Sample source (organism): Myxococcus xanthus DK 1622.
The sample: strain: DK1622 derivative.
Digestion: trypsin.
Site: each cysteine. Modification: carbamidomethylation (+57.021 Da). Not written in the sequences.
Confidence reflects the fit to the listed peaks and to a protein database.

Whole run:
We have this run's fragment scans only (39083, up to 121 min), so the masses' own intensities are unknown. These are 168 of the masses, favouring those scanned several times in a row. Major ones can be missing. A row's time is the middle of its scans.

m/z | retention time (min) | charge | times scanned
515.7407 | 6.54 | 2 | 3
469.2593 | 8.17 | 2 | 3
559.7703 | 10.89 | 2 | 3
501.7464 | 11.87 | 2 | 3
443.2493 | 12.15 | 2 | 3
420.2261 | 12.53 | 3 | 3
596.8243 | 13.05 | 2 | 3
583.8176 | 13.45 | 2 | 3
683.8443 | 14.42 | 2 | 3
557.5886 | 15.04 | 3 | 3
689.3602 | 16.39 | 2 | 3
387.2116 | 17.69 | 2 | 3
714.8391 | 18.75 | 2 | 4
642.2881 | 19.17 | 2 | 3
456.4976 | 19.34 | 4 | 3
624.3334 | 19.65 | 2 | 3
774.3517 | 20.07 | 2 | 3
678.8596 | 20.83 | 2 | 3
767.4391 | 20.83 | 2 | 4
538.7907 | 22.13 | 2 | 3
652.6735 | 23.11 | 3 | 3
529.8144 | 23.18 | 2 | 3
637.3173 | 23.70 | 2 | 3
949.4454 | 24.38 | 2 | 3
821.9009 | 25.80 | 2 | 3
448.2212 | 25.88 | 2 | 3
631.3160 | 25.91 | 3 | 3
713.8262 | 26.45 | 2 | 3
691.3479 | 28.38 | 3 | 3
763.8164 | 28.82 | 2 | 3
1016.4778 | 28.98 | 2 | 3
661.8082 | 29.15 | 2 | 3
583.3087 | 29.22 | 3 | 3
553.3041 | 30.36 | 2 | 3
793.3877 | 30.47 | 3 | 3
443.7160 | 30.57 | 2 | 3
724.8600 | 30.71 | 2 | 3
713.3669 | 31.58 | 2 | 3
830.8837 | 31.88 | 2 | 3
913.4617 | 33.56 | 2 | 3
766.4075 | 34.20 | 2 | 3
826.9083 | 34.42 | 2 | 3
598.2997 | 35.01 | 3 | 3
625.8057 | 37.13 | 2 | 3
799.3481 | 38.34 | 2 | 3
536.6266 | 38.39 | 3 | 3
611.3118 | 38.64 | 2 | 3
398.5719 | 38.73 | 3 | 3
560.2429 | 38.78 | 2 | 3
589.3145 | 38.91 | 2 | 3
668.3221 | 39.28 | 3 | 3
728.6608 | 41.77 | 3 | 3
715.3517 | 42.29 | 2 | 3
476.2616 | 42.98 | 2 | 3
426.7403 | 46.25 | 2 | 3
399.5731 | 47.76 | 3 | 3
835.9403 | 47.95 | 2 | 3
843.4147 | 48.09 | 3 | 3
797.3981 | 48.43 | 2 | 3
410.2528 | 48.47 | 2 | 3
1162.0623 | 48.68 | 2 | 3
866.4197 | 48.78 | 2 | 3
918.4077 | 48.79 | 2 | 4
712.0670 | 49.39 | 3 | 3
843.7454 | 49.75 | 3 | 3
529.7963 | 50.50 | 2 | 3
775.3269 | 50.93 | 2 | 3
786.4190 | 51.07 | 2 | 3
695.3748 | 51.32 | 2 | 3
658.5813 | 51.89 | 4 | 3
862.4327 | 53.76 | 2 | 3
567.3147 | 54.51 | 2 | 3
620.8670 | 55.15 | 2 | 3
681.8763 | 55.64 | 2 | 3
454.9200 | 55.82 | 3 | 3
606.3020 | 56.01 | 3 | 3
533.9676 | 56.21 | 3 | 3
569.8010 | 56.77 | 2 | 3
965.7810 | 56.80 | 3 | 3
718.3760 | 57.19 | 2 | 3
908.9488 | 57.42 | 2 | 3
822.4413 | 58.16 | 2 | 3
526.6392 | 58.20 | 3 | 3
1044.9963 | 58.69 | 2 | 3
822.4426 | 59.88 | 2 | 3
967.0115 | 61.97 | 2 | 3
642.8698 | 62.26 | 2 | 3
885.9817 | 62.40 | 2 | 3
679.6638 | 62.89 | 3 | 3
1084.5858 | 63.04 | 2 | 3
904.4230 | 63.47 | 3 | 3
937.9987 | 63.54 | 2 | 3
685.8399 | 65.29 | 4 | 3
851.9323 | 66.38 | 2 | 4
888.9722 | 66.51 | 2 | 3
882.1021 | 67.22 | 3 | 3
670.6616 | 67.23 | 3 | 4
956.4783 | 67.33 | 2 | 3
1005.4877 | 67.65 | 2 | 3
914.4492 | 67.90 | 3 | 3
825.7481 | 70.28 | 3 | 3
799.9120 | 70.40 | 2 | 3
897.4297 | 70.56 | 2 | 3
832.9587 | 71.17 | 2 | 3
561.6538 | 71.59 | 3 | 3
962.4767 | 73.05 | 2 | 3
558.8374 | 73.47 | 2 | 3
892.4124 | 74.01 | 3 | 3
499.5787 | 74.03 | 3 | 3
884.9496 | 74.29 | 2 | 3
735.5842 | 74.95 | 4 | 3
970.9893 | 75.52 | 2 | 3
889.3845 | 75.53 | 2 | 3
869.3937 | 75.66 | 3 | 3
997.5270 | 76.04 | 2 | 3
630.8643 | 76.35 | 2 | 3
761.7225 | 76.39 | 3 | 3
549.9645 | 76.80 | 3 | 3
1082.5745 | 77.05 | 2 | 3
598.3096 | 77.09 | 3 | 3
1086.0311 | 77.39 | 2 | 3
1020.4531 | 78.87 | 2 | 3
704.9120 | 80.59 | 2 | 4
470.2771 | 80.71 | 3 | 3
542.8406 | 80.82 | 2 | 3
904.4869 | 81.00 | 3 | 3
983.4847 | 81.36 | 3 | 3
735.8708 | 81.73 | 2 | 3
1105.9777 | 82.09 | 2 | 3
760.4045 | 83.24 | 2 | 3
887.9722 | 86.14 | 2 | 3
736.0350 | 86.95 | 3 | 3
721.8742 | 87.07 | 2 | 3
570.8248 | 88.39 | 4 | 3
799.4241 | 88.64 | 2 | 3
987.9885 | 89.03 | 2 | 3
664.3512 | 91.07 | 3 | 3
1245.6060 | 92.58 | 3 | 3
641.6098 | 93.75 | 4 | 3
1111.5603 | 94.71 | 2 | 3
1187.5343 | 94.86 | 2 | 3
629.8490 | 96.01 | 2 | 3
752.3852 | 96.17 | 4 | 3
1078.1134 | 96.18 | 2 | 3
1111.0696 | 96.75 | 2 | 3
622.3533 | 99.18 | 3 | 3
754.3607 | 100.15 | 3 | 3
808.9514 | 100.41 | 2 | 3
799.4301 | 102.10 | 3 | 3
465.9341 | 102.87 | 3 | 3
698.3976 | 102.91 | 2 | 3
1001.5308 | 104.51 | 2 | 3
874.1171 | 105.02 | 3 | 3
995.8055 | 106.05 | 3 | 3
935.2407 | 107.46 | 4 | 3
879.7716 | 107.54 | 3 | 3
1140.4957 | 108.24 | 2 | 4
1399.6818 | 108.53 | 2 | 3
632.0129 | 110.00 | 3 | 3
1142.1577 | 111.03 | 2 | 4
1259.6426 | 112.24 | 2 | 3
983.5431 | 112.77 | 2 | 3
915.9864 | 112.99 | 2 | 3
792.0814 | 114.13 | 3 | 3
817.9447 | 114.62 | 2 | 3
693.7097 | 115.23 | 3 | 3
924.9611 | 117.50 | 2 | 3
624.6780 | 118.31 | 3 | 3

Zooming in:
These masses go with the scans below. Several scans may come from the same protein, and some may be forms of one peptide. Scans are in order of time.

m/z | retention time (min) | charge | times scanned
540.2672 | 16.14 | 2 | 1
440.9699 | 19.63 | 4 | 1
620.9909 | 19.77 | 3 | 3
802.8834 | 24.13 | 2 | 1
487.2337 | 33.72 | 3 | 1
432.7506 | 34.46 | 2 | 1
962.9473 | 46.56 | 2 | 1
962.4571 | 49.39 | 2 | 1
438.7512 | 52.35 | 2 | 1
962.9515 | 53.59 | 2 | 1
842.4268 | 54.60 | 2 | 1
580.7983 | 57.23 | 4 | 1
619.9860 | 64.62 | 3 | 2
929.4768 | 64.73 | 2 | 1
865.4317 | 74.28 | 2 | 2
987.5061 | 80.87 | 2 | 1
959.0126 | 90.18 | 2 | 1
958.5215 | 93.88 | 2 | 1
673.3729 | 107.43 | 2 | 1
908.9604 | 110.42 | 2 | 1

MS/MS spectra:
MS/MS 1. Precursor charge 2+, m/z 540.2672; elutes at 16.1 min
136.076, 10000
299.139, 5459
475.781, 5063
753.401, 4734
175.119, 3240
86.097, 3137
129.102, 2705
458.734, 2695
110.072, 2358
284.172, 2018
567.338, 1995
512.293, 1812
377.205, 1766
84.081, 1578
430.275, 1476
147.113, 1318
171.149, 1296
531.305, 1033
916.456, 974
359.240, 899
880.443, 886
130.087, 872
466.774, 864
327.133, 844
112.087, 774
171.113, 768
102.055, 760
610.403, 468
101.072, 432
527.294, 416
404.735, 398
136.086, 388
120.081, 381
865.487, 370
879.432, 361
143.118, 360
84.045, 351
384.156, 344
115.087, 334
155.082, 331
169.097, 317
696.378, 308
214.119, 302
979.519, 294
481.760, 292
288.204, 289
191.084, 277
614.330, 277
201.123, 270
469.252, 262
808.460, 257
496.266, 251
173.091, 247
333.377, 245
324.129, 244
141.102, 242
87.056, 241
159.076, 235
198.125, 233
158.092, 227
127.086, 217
Annotated peaks:
84.045,imm(E-H2O)
86.097,imm(L/I)
102.055,imm(E)
110.072,imm(H)
112.087,imm(R-NH3)
136.076,imm(Y)
158.092,y_1-NH3
175.119,y_1
284.172,y_5^2
288.204,y_2
299.139,a_2
324.129,internal GEH
327.133,b_2
359.240,y_3
377.205,y_7^2
384.156,b_3
430.275,y_4
458.734,y_8^2
567.338,y_5
696.378,y_6
753.401,y_7
916.456,y_8
Likeliest peptide: YYGEHAAIR
Estimated probability: 0.99
Competing matches: nothing close

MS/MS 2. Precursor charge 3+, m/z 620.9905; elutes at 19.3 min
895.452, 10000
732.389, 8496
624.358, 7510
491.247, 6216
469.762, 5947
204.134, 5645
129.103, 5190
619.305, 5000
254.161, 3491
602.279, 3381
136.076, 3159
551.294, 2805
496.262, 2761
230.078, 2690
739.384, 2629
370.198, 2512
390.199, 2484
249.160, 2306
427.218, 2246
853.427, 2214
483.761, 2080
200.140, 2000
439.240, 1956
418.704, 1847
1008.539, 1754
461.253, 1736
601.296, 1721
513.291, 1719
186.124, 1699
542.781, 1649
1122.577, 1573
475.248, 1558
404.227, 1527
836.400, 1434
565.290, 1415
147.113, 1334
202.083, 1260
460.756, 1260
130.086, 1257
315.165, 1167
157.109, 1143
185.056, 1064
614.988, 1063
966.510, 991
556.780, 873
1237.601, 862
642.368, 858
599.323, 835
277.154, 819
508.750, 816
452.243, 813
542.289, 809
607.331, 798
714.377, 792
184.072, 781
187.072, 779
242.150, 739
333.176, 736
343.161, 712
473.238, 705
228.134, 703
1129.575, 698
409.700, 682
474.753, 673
Annotated peaks: none made
Likeliest peptide: unknown

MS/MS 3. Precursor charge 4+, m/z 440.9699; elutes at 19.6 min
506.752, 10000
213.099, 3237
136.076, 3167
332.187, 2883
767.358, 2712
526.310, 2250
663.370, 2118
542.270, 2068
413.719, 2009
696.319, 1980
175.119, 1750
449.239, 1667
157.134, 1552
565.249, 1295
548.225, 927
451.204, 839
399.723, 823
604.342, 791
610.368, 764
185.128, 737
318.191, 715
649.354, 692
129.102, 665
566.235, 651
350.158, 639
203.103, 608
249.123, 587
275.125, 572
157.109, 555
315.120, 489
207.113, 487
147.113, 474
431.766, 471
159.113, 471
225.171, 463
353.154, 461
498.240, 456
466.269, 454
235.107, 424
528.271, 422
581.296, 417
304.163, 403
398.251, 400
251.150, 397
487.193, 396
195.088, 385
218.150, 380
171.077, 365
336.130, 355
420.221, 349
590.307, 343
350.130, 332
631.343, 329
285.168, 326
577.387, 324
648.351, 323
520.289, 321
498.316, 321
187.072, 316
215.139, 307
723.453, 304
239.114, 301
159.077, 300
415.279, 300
Annotated peaks:
136.076,imm(Y)
157.134,internal AL-CO
159.077,internal AD-CO
185.128,internal AL
187.072,internal AD
195.088,y_2-H2O
207.113,internal YA-CO
213.099,y_2
235.107,internal YA
239.114,internal TH
275.125,internal HH
285.168,b_2
332.187,b_5^2
350.158,y_3
353.154,internal NTH
398.251,b_3
413.719,b_6^2
449.239,b_7^2
451.204,y_4
487.193,internal HYAD
498.240,b_8-NH3^2
498.316,a_4
506.752,b_8^2
526.310,b_4
542.270,b_9^2
548.225,y_5-NH3
565.249,y_5
663.370,b_5
Likeliest peptide: RQLQHYADALNTHHG
Estimated probability: 0.99
Competing matches: nothing close

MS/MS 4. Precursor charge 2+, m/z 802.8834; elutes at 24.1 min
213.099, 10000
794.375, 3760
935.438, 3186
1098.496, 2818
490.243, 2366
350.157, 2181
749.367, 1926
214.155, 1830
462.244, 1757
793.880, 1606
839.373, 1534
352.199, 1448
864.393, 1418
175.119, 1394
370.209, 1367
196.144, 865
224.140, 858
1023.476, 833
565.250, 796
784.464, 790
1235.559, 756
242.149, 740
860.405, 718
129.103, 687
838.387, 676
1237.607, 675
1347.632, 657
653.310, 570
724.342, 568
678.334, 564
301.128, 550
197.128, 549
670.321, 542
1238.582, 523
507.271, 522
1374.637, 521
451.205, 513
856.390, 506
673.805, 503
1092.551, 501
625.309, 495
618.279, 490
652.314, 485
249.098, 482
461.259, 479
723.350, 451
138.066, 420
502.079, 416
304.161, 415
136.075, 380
Against scan 3, this peptide measures about 156.10 Da lighter. The peaks in common include that scan's y_2, y_3, y_4 and y_5. Moved by the same mass: that scan's b_3 to 242.149 (b_2 here), b_4 to 370.209 (b_3 here), b_5 to 507.271 (b_4 here).
Annotated peaks:
136.075,imm(Y)
213.099,y_2
214.155,a_2
224.140,b_2-H2O
242.149,b_2
301.128,internal HY
350.157,y_3
352.199,b_3-H2O
370.209,b_3
451.205,y_4
490.243,b_4-NH3
507.271,b_4
565.250,y_5
618.279,y_11^2
652.314,b_5-H2O
653.310,b_5-NH3
670.321,b_5
673.805,y_12-NH3^2
678.334,y_6
723.350,b_6-H2O
724.342,b_6-NH3
749.367,y_7
793.880,precursor-H2O^2
794.375,precursor-NH3^2
838.387,b_7-H2O
839.373,b_7-NH3
856.390,b_7
864.393,y_8
935.438,y_9
1023.476,b_9-NH3
1098.496,y_10
1235.559,y_11
1237.607,b_11-H2O
1238.582,b_11-NH3
1374.637,b_12-H2O
Likeliest peptide: QLQHYADALNTHHG
Estimated probability: 0.99
Competing matches: nothing close

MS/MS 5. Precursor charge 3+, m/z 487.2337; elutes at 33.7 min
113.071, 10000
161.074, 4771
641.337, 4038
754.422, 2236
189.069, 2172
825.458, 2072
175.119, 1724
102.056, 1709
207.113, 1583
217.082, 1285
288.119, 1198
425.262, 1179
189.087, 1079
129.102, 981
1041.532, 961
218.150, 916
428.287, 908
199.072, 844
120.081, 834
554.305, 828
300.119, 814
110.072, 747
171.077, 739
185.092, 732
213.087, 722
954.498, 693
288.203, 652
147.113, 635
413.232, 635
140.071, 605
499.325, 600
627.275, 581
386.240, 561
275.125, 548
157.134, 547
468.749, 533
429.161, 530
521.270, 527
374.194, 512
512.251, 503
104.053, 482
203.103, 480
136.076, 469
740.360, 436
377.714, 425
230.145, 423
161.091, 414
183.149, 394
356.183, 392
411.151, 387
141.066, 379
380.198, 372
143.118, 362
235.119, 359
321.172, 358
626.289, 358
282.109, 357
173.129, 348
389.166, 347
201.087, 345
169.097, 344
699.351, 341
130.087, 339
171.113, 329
Annotated peaks:
102.056,imm(E)
104.053,imm(M)
110.072,imm(H)
161.074,a_2
175.119,y_1
189.069,b_2
288.119,internal SEA
288.203,y_2
321.172,y_5^2
377.714,y_6^2
389.166,internal TSEA
413.232,y_7^2
425.262,y_3
468.749,y_8-H2O^2
521.270,y_9^2
554.305,y_4
641.337,y_5
754.422,y_6
825.458,y_7
954.498,y_8
1041.532,y_9
Likeliest peptide: GMETSEALSEHIR
Estimated probability: 0.99
Competing matches: nothing close

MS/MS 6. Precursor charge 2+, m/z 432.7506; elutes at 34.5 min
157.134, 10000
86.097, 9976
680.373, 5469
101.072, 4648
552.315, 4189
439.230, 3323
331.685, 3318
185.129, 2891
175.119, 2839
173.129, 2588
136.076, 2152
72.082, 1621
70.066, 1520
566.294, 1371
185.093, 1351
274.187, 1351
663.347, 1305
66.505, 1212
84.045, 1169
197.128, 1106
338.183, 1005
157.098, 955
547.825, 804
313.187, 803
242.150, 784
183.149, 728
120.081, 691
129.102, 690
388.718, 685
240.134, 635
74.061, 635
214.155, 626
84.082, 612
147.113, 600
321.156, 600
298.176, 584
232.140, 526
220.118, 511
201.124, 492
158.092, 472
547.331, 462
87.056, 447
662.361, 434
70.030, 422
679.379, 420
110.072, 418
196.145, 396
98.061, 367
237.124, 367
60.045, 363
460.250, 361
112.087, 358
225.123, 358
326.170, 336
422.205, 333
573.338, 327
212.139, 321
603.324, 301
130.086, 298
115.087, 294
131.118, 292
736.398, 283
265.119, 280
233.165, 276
Annotated peaks:
74.061,imm(T)
84.045,imm(Q-NH3)
86.097,imm(L/I)
101.072,imm(Q)
112.087,imm(R-NH3)
136.076,imm(Y)
157.134,a_2
158.092,y_1-NH3
175.119,y_1
185.129,b_2
214.155,internal LQ-CO
237.124,internal TY-CO
242.150,internal LQ
265.119,internal TY
313.187,b_3
321.156,y_2-NH3
331.685,y_5-H2O^2
338.183,y_2
388.718,y_6-NH3^2
422.205,y_3-NH3
439.230,y_3
552.315,y_4
662.361,y_5-H2O
663.347,y_5-NH3
680.373,y_5
Likeliest peptide: ALQITYR
Estimated probability: 0.99
Competing matches: nothing close

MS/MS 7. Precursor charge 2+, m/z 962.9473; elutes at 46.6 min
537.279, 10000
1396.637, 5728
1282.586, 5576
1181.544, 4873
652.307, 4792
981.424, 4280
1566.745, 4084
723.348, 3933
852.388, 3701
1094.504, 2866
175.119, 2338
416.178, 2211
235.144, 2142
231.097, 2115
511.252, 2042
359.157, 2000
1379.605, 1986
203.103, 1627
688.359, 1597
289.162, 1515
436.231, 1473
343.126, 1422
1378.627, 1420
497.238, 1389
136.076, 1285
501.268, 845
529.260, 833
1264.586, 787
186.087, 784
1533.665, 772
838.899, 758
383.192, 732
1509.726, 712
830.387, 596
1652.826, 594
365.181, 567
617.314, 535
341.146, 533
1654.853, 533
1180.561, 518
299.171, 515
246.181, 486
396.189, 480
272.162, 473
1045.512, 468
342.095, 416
Annotated peaks:
175.119,y_1
186.087,internal QG
203.103,a_2
231.097,b_2
289.162,y_2
299.171,internal QGL
341.146,b_3-H2O
359.157,b_3
416.178,b_4
436.231,y_3
501.268,a_5
511.252,b_5-H2O
529.260,b_5
537.279,y_4
652.307,y_5
723.348,y_6
838.899,y_15-H2O^2
852.388,y_7
981.424,y_8
1094.504,y_9
1181.544,y_10
1264.586,y_11-H2O
1282.586,y_11
1378.627,y_12-H2O
1379.605,y_12-NH3
1396.637,y_12
1509.726,y_13
1566.745,y_14
Likeliest peptide: TEQGLNTSLEEAN[Deamidated]TFNR
Estimated probability: 0.99
Competing matches: nothing close

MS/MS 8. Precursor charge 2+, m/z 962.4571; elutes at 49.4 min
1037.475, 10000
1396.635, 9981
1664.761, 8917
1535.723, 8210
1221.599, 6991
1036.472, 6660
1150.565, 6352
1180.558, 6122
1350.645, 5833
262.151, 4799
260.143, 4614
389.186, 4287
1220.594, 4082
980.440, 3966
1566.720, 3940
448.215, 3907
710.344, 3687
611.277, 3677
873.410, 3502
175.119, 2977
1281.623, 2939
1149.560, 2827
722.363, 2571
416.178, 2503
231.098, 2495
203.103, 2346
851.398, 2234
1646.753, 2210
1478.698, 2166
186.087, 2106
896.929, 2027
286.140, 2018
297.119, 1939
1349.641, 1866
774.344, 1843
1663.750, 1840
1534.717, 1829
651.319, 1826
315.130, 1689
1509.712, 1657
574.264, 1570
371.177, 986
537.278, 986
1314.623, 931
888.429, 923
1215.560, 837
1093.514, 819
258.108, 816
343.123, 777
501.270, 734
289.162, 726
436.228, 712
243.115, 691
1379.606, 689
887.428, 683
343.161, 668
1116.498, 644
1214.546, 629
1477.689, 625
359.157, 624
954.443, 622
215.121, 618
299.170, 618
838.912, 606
Against scan 7, the neutral mass is about 0.98 Da lighter. Shared peaks include that scan's b_2, b_3, b_4, y_1, y_2, y_3 and y_4. Moved by the same mass: scan 7's y_5 to 651.319, y_6 to 722.363, y_7 to 851.398, y_8 to 980.440, y_9 to 1093.514.
Annotated peaks:
175.119,y_1
203.103,a_2
231.098,b_2
289.162,y_2
359.157,b_3
416.178,b_4
436.228,y_3
537.278,y_4
651.319,y_5
722.363,y_6
851.398,y_7
980.440,y_8
1093.514,y_9
1180.558,y_10
1281.623,y_11
Likeliest peptide: TEQGLNTSLEEANTFNR
Estimated probability: 0.99
Competing matches: nothing close
Likely co-fragmented peptide: MKEGQEAIYYVYGESR (2+, m/z 961.95): b_2 260.143, y_2 262.151, b_3 389.186, y_4 448.215, b_5 574.264, y_5 611.277, y_6 710.344, b_7 774.344, y_7 873.410, b_8 887.428, y_8 1036.472, y_9 1149.560, y_10 1220.594, y_11 1349.641, y_12 1477.689, y_13 1534.717, y_14 1663.750

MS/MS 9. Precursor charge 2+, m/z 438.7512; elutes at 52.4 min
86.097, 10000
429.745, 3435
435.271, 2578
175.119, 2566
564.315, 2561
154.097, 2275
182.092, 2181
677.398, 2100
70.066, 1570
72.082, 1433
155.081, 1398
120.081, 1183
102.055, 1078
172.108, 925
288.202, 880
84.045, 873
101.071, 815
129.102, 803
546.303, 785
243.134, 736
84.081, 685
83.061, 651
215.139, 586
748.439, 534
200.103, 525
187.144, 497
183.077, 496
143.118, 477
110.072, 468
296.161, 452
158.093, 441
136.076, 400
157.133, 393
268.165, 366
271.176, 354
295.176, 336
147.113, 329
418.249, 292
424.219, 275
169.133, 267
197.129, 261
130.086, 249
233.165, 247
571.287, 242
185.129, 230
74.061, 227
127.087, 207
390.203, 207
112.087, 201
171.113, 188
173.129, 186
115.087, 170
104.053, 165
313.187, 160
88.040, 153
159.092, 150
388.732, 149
Annotated peaks:
84.045,imm(E-H2O)
86.097,imm(L/I)
101.071,a_1
102.055,imm(E)
112.087,imm(R-NH3)
120.081,imm(F)
157.133,internal AL-CO
158.093,y_1-NH3
172.108,a_2
175.119,y_1
182.092,b_2-H2O
183.077,b_2-NH3
185.129,internal AL
200.103,b_2
215.139,internal LE-CO
243.134,internal LE
271.176,y_2-NH3
288.202,y_2
295.176,b_3-H2O
296.161,b_3-NH3
313.187,b_3
390.203,internal LEF
418.249,y_3-NH3
424.219,b_4-H2O
429.745,precursor-H2O^2
435.271,y_3
546.303,y_4-H2O
564.315,y_4
571.287,b_5-H2O
677.398,y_5
748.439,y_6
Likeliest peptide: QALEFLR
Estimated probability: 0.99
Competing matches: nothing close

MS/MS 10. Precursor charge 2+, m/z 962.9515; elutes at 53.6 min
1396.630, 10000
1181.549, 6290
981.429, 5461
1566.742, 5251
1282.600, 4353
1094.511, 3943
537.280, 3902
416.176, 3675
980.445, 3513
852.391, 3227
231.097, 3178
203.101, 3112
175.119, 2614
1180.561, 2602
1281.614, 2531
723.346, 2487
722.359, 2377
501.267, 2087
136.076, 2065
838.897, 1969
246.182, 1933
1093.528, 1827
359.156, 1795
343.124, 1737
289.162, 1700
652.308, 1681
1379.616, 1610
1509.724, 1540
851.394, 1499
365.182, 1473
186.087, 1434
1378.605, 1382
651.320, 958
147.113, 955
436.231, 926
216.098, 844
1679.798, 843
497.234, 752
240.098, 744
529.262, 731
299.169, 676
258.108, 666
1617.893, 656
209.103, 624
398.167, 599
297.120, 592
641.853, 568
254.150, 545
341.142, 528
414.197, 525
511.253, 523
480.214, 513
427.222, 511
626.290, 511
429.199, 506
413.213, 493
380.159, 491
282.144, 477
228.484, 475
Same precursor as scan 7, but 7 min later. The peaks in common include that scan's y_7, y_8, y_9, y_10, y_11, y_12, y_13 and y_14.
Annotated peaks:
175.119,y_1
186.087,internal QG
203.101,a_2
216.098,internal NT
231.097,b_2
240.098,internal EQ-H2O
258.108,internal EQ
289.162,y_2
341.142,b_3-H2O
359.156,b_3
398.167,b_4-H2O
413.213,internal QGLN
416.176,b_4
436.231,y_3
501.267,a_5
511.253,b_5-H2O
529.262,b_5
537.280,y_4
626.290,b_6-NH3
652.308,y_5
723.346,y_6
838.897,y_15-H2O^2
852.391,y_7
981.429,y_8
1094.511,y_9
1181.549,y_10
1282.600,y_11
1378.605,y_12-H2O
1379.616,y_12-NH3
1396.630,y_12
1509.724,y_13
1566.742,y_14
Likeliest peptide: TEQGLNTSLEEAN[Deamidated]TFNR
Estimated probability: 0.95
Competing matches: nothing close

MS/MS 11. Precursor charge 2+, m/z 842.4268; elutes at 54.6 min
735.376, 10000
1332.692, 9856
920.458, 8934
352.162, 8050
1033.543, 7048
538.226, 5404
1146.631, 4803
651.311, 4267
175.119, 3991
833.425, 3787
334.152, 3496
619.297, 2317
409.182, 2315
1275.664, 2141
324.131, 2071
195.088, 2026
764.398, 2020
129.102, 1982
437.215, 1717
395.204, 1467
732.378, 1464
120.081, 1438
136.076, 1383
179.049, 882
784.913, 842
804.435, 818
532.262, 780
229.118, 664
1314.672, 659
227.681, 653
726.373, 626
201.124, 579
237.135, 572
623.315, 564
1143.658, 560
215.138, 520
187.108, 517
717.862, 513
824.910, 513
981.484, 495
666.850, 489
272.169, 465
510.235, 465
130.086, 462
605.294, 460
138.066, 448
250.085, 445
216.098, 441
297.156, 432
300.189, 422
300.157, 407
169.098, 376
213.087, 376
Annotated peaks:
136.076,imm(Y)
175.119,y_1
187.108,a_2
195.088,internal HG
201.124,internal IS
215.138,internal TL
237.135,internal VH
300.157,internal GEL
324.131,internal HGE
334.152,b_3-H2O
352.162,b_3
395.204,y_3
409.182,b_4
437.215,internal HGEL
510.235,a_5
532.262,y_4
538.226,b_5
619.297,y_5
623.315,a_6
651.311,b_6
666.850,y_12^2
726.373,y_13-H2O^2
732.378,y_6
735.376,y_13^2
764.398,b_7
784.913,y_14^2
833.425,y_7
920.458,y_8
1033.543,y_9
1146.631,y_10
1275.664,y_11
1314.672,y_12-H2O
1332.692,y_12
Likeliest peptide: DVHGELISTLSHGYR
Estimated probability: 0.99
Competing matches: nothing close

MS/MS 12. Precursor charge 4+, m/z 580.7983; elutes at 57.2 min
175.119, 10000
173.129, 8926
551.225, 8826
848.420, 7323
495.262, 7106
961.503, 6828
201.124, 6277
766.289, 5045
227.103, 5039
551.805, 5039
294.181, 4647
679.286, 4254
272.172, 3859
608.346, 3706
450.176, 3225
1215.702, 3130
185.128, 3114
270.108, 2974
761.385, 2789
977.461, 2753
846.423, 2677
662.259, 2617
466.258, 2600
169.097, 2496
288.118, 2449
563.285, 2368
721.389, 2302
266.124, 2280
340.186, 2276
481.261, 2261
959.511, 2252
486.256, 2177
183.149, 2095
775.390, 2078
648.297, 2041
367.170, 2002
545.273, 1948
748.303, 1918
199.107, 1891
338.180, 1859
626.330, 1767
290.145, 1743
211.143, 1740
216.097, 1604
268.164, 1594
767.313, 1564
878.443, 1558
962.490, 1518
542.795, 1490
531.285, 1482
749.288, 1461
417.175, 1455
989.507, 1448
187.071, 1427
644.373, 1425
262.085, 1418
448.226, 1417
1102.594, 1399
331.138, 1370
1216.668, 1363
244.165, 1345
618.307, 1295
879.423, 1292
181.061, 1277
Annotated peaks:
175.119,y_1
266.124,b_3
290.145,y_2
331.138,y_5-H2O^2
338.180,internal HTV
340.186,internal LPE
367.170,b_4
448.226,b_5-H2O
450.176,y_3
481.261,b_14^3
486.256,b_10-H2O^2
495.262,b_10^2
542.795,b_11-H2O^2
551.225,y_4
551.805,b_11^2
608.346,b_12^2
662.259,y_5-NH3
679.286,y_5
721.389,b_14^2
748.303,y_6-H2O
749.288,y_6-NH3
989.507,b_10
1102.594,b_11
1215.702,b_12
Likeliest peptide: GAHTVLVSSHILPEISQTCDR
Estimated probability: 0.99
Competing matches: nothing close

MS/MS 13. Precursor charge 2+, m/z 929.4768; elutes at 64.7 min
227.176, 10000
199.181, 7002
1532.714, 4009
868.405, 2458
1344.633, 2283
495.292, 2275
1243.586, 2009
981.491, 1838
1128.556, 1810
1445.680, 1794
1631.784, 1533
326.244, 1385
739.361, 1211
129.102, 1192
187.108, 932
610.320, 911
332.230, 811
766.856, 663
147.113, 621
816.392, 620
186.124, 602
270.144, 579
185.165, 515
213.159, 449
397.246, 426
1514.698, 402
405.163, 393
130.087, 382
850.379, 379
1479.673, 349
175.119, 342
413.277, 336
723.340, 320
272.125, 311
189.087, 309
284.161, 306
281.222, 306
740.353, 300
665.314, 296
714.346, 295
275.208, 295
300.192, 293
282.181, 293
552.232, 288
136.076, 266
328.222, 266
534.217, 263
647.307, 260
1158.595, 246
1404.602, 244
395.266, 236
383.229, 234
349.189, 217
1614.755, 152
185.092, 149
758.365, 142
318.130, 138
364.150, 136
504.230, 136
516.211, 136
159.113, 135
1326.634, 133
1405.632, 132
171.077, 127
Annotated peaks:
129.102,y_1-H2O
130.087,y_1-NH3
136.076,imm(Y)
147.113,y_1
159.113,internal VS-CO
171.077,internal ST-H2O
185.165,internal LV-CO
186.124,internal GK
187.108,internal VS
189.087,internal ST
199.181,a_2
213.159,internal LV
227.176,b_2
275.208,y_2
282.181,internal LVS-H2O
300.192,internal LVS
318.130,internal TTD
326.244,b_3
332.230,y_3
349.189,internal YGK
364.150,internal TDF
395.266,b_4-H2O
405.163,internal STTD
413.277,b_4
495.292,y_4
610.320,y_5
723.340,y_12^2
739.361,y_6
766.856,y_13^2
816.392,y_14^2
868.405,y_7
981.491,y_8
1128.556,y_9
1243.586,y_10
1344.633,y_11
1445.680,y_12
1514.698,y_13-H2O
1532.714,y_13
1614.755,y_14-NH3
1631.784,y_14
Likeliest peptide: LLVSTTDFIEEDYGKK
Estimated probability: 0.99
Competing matches: nothing close

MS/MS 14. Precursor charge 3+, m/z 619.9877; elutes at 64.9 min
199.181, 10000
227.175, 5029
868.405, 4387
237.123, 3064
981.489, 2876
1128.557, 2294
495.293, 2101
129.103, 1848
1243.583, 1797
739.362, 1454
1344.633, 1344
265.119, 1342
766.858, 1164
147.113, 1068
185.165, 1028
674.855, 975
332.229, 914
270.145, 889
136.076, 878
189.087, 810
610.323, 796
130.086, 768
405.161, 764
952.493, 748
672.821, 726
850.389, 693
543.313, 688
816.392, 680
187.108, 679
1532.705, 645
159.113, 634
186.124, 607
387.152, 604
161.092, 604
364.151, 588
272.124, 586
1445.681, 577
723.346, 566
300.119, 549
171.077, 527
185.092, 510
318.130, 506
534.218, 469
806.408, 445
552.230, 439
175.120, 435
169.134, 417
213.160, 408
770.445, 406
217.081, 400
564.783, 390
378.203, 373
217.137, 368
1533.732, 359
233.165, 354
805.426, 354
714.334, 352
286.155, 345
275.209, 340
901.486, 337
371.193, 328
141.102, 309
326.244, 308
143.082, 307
The same neutral mass as scan 13, at another charge and at about the same time. Recurring here: that scan's y_9, y_10, y_11, y_12, y_12^2, y_13, y_13^2 and y_14^2.
Annotated peaks:
129.103,y_1-H2O
130.086,y_1-NH3
136.076,imm(Y)
147.113,y_1
159.113,internal VS-CO
161.092,internal ST-CO
171.077,internal ST-H2O
185.165,internal LV-CO
186.124,internal GK
187.108,internal VS
189.087,internal ST
199.181,a_2
213.160,internal LV
217.081,internal TD
227.175,b_2
275.209,y_2
300.119,internal TTD-H2O
318.130,internal TTD
326.244,b_3
332.229,y_3
364.151,internal TDF
405.161,internal STTD
495.293,y_4
564.783,y_9^2
610.323,y_5
672.821,y_11^2
714.334,y_12-H2O^2
723.346,y_12^2
739.362,y_6
766.858,y_13^2
816.392,y_14^2
850.389,y_7-H2O
868.405,y_7
981.489,y_8
1128.557,y_9
1243.583,y_10
1344.633,y_11
1445.681,y_12
1532.705,y_13
Likeliest peptide: LLVSTTDFIEEDYGKK
Estimated probability: 0.99
Competing matches: nothing close

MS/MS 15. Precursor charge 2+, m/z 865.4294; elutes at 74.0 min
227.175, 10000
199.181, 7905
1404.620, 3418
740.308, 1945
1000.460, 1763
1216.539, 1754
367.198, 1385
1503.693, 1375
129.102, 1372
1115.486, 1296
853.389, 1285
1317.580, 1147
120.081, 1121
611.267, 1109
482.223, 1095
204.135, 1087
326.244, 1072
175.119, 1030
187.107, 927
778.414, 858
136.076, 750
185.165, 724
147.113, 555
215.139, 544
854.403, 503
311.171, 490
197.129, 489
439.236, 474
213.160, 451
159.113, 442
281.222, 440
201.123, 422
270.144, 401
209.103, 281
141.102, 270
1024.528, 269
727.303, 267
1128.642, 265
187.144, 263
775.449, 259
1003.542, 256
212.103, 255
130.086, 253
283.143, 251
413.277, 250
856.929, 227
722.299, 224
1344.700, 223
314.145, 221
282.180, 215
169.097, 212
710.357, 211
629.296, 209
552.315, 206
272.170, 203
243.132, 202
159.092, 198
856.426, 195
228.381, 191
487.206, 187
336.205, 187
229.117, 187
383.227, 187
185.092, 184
Against scan 13, the neutral mass is about 128.09 Da lighter. Shared peaks include that scan's b_2, b_3, b_4 and y_1. Shifted by that mass: that scan's y_3 to 204.135 (y_2 here), y_4 to 367.198 (y_3 here), y_5 to 482.223 (y_4 here), y_6 to 611.267 (y_5 here), y_7 to 740.308 (y_6 here).
Annotated peaks:
120.081,imm(F)
129.102,y_1-H2O
130.086,y_1-NH3
136.076,imm(Y)
147.113,y_1
185.165,internal LV-CO
187.107,y_2-NH3
199.181,a_2
204.135,y_2
213.160,internal LV
215.139,internal IE-CO
227.175,b_2
243.132,internal IE
326.244,b_3
367.198,y_3
413.277,b_4
482.223,y_4
487.206,internal IEED
611.267,y_5
722.299,y_6-H2O
740.308,y_6
853.389,y_7
856.426,precursor-H2O^2
856.929,precursor-NH3^2
1000.460,y_8
1115.486,y_9
1216.539,y_10
1317.580,y_11
1404.620,y_12
1503.693,y_13
Likeliest peptide: LLVSTTDFIEEDYGK
Estimated probability: 0.99
Competing matches: nothing close

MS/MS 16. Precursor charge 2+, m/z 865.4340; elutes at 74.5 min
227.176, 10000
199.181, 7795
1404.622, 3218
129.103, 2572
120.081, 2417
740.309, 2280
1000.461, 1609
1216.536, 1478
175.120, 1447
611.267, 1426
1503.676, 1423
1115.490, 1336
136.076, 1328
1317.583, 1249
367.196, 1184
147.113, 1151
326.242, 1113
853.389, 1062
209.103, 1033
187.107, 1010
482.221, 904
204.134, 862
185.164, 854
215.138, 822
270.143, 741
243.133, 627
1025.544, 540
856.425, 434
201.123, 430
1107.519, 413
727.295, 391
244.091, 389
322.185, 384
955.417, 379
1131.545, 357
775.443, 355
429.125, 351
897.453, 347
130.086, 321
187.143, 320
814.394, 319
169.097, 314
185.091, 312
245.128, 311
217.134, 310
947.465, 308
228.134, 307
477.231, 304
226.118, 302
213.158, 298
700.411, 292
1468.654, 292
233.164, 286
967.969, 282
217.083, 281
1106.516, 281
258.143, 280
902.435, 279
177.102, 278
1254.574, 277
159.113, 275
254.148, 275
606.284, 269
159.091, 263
Same precursor as scan 15. Recurring here: scan 15's y_6, y_7, y_8, y_9, y_10, y_11, y_12 and y_13.
Annotated peaks:
120.081,imm(F)
129.103,y_1-H2O
130.086,y_1-NH3
136.076,imm(Y)
147.113,y_1
185.164,internal LV-CO
187.107,y_2-NH3
199.181,a_2
204.134,y_2
213.158,internal LV
215.138,internal IE-CO
217.083,internal TD
227.176,b_2
243.133,internal IE
326.242,b_3
367.196,y_3
477.231,internal TDFI
482.221,y_4
611.267,y_5
740.309,y_6
853.389,y_7
856.425,precursor-H2O^2
1000.461,y_8
1115.490,y_9
1216.536,y_10
1317.583,y_11
1404.622,y_12
1503.676,y_13
Likeliest peptide: LLVSTTDFIEEDYGK
Estimated probability: 0.99
Competing matches: nothing close

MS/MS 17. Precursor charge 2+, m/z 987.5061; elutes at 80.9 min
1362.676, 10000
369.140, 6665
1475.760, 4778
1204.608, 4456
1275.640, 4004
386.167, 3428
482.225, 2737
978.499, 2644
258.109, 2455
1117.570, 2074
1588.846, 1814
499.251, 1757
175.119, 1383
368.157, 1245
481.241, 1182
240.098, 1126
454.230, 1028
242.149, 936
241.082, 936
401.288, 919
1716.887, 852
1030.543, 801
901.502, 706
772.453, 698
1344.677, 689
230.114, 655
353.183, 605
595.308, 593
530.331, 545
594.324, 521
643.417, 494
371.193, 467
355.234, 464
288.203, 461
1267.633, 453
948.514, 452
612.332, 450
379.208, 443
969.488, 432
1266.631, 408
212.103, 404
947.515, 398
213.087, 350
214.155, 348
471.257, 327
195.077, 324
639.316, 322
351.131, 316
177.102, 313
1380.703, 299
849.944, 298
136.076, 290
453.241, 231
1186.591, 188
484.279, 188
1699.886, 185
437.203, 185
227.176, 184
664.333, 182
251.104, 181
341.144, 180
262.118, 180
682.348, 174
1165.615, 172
Annotated peaks:
175.119,y_1
214.155,internal QL-CO
227.176,internal LL
230.114,a_2
240.098,b_2-H2O
241.082,b_2-NH3
242.149,internal QL
258.109,b_2
288.203,y_2
353.183,internal EQL-H2O
355.234,internal QLL
368.157,b_3-H2O
369.140,b_3-NH3
371.193,internal EQL
386.167,b_3
401.288,y_3
471.257,a_4
481.241,b_4-H2O
482.225,b_4-NH3
484.279,internal EQLL
499.251,b_4
530.331,y_4
594.324,b_5-H2O
595.308,b_5-NH3
612.332,b_5
643.417,y_5
682.348,b_6-NH3
772.453,y_6
849.944,y_15-H2O^2
901.502,y_7
978.499,precursor-H2O^2
1030.543,y_8
1117.570,y_9
1186.591,y_10-H2O
1204.608,y_10
1275.640,y_11
1344.677,y_12-H2O
1362.676,y_12
1475.760,y_13
1588.846,y_14
1699.886,y_15-NH3
1716.887,y_15
Likeliest peptide: QEQLLSASSEEELELLR
Estimated probability: 0.99
Competing matches: nothing close

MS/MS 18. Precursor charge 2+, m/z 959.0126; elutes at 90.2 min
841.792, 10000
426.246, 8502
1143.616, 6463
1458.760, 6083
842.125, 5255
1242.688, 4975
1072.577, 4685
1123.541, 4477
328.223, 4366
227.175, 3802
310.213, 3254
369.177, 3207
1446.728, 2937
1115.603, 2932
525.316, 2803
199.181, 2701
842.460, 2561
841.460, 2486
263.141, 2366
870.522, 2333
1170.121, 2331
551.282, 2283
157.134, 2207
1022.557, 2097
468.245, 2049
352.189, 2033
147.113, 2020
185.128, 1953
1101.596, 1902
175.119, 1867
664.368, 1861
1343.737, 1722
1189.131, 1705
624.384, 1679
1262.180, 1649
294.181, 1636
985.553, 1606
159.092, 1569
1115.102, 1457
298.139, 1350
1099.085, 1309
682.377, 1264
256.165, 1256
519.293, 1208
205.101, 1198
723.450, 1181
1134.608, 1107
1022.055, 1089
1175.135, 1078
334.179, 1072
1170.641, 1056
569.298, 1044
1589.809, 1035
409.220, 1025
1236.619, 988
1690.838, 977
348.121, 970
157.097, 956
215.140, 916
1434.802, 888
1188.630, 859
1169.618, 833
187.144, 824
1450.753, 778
Annotated peaks:
175.119,y_1
187.144,internal LT-CO
199.181,a_2
215.140,internal LT
227.175,b_2
310.213,b_3-H2O
328.223,b_3
348.121,internal TMN[Deamidated]
409.220,y_4-NH3
426.246,y_4
525.316,y_5
624.384,y_6
723.450,y_7
870.522,y_8
985.553,y_9
1072.577,y_10
1143.616,y_11
1242.688,y_12
1343.737,y_13
1458.760,y_14
1589.809,y_15
1690.838,y_16
Likeliest peptide: LLTMN[Deamidated]TVASDFVVVPGPR
Estimated probability: 0.99
Competing matches: nothing close

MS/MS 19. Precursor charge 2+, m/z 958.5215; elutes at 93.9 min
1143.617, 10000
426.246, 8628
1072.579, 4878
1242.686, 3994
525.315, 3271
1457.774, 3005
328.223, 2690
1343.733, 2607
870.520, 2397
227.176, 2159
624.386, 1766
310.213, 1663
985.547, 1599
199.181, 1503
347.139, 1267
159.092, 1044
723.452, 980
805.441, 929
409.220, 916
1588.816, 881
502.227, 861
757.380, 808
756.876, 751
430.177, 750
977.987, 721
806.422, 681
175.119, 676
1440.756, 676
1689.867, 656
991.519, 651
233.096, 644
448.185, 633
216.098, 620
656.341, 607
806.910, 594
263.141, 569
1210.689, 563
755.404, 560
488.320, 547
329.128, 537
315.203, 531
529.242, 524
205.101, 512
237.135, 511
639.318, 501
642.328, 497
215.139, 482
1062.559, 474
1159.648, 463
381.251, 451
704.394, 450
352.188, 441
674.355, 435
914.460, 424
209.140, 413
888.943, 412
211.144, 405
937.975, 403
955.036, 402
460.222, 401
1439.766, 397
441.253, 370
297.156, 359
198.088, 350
Relative to scan 18, this peptide measures about 0.98 Da lighter. Shared peaks include that scan's y_6, y_7, y_8, y_9, y_10, y_11, y_12 and y_13. Shifted by that mass: scan 18's y_14 to 1457.774, y_15 to 1588.816, y_16 to 1689.867.
Annotated peaks:
175.119,y_1
198.088,internal NT-H2O
199.181,a_2
205.101,internal TM-CO
215.139,internal LT
216.098,internal NT
227.176,b_2
233.096,internal TM
310.213,b_3-H2O
328.223,b_3
329.128,internal TMN-H2O
347.139,internal TMN
409.220,y_4-NH3
426.246,y_4
441.253,b_4-H2O
448.185,internal TMNT
460.222,internal LTMN
525.315,y_5
624.386,y_6
656.341,b_6-H2O
674.355,b_6
723.452,y_7
870.520,y_8
914.460,b_9-NH3
985.547,y_9
1072.579,y_10
1143.617,y_11
1242.686,y_12
1343.733,y_13
1439.766,y_14-H2O
1440.756,y_14-NH3
1457.774,y_14
1588.816,y_15
1689.867,y_16
Likeliest peptide: LLTMNTVASDFVVVPGPR
Estimated probability: 0.99
Competing matches: nothing close

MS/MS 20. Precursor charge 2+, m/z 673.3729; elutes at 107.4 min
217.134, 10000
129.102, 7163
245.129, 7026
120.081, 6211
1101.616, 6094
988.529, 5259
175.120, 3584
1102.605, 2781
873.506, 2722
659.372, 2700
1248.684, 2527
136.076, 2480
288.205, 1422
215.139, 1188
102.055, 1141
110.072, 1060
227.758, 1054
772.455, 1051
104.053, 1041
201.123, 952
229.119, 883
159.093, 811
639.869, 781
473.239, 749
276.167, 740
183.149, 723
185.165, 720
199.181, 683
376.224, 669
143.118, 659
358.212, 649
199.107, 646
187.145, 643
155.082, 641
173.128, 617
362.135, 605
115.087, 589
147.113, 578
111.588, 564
Annotated peaks:
102.055,imm(E)
120.081,imm(F)
175.120,y_1
187.145,internal TI-CO
201.123,internal LD-CO
215.139,internal TI
217.134,a_2
229.119,internal LD
245.129,b_2
288.205,y_2
358.212,b_3
473.239,b_4
659.372,y_5
772.455,y_6
873.506,y_7
988.529,y_8
1101.616,y_9
1248.684,y_10
Likeliest peptide: PFLDTIIEELR
Estimated probability: 0.99
Competing matches: nothing close

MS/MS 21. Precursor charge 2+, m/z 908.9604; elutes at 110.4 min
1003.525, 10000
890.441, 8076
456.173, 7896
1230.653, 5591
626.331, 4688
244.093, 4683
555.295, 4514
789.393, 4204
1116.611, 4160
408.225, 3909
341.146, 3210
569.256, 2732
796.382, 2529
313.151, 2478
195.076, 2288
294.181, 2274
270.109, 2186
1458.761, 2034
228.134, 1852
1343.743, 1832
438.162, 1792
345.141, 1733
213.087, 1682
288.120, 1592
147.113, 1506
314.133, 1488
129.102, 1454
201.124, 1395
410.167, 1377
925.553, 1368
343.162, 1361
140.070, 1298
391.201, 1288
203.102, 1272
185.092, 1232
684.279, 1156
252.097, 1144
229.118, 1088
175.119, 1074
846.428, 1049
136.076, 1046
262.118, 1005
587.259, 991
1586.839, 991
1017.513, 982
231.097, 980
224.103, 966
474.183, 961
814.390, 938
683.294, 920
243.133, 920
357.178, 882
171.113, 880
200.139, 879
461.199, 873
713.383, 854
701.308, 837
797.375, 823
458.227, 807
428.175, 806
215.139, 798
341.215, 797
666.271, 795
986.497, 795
Annotated peaks:
129.102,y_1-H2O
136.076,imm(Y)
147.113,y_1
200.139,internal LN-CO
201.124,internal DL-CO
203.102,a_2
213.087,b_2-H2O
215.139,internal LT
228.134,internal LN
229.118,internal DL
231.097,b_2
244.093,internal GAD
262.118,internal FN
270.109,b_3-H2O
288.120,b_3
294.181,y_2
341.146,b_4-H2O
343.162,internal DLN
345.141,internal TGAD
357.178,internal GADL
391.201,y_3-NH3
408.225,y_3
456.173,b_5-H2O
474.183,b_5
555.295,y_4
569.256,b_6-H2O
626.331,y_5
683.294,b_7-H2O
684.279,b_7-NH3
701.308,b_7
789.393,y_6
796.382,b_8-H2O
797.375,b_8-NH3
814.390,b_8
890.441,y_7
986.497,y_8-NH3
1003.525,y_8
1116.611,y_9
1230.653,y_10
1343.743,y_11
1458.761,y_12
Likeliest peptide: ETGADLNILTYAFNFK
Estimated probability: 0.99
Competing matches: nothing close

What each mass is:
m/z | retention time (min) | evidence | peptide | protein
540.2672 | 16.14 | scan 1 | YYGEHAAIR | ABC transporter, ATP-binding protein (Q1DC24)
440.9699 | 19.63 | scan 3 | RQLQHYADALNTHHG | Sigma 54 modulation protein (Q1DF46)
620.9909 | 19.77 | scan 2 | unknown | -
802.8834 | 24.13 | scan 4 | QLQHYADALNTHHG | Sigma 54 modulation protein (Q1DF46)
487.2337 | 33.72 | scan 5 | GMETSEALSEHIR | Sigma 54 modulation protein (Q1DF46)
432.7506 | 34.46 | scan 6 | ALQITYR | Sigma 54 modulation protein (Q1DF46)
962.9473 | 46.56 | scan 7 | TEQGLNTSLEEAN[Deamidated]TFNR | Group II decarboxylase family protein (Q1D2F6)
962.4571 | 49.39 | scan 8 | TEQGLNTSLEEANTFNR | Group II decarboxylase family protein (Q1D2F6)
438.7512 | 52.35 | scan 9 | QALEFLR | Group II decarboxylase family protein (Q1D2F6)
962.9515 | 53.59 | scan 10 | TEQGLNTSLEEAN[Deamidated]TFNR | Group II decarboxylase family protein (Q1D2F6)
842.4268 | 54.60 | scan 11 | DVHGELISTLSHGYR | ABC transporter, ATP-binding protein (Q1DC24)
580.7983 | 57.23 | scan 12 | GAHTVLVSSHILPEISQTCDR | ABC transporter, ATP-binding protein (Q1DC24)
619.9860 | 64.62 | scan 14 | LLVSTTDFIEEDYGKK | Group II decarboxylase family protein (Q1D2F6)
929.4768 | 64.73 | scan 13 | LLVSTTDFIEEDYGKK | Group II decarboxylase family protein (Q1D2F6)
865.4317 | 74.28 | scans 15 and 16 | LLVSTTDFIEEDYGK | Group II decarboxylase family protein (Q1D2F6)
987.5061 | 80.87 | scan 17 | QEQLLSASSEEELELLR | Group II decarboxylase family protein (Q1D2F6)
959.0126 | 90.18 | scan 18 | LLTMN[Deamidated]TVASDFVVVPGPR | Group II decarboxylase family protein (Q1D2F6)
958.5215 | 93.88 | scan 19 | LLTMNTVASDFVVVPGPR | Group II decarboxylase family protein (Q1D2F6)
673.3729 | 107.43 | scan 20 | PFLDTIIEELR | Group II decarboxylase family protein (Q1D2F6)
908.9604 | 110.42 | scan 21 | ETGADLNILTYAFNFK | Group II decarboxylase family protein (Q1D2F6)

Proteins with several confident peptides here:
- Scans 1, 11 and 12: 3 peptides of ABC transporter, ATP-binding protein (MXAN_1547, Q1DC24). These scans cover residues 10-18, 124-138 and 180-200 of its 309 residues.
- Scans 3, 4, 5 and 6: 4 peptides of Sigma 54 modulation protein (MXAN_0457, Q1DF46). These scans cover residues 4-23 and 97-111 of its 111 residues.
- Scans 7, 8, 9, 10, 13, 14, 15, 16, 17, 18, 19, 20 and 21: 8 peptides of Group II decarboxylase family protein (MXAN_5012, Q1D2F6). These scans cover residues 518-535, 551-557, 565-614, 634-649 and 693-703 of its 722 residues.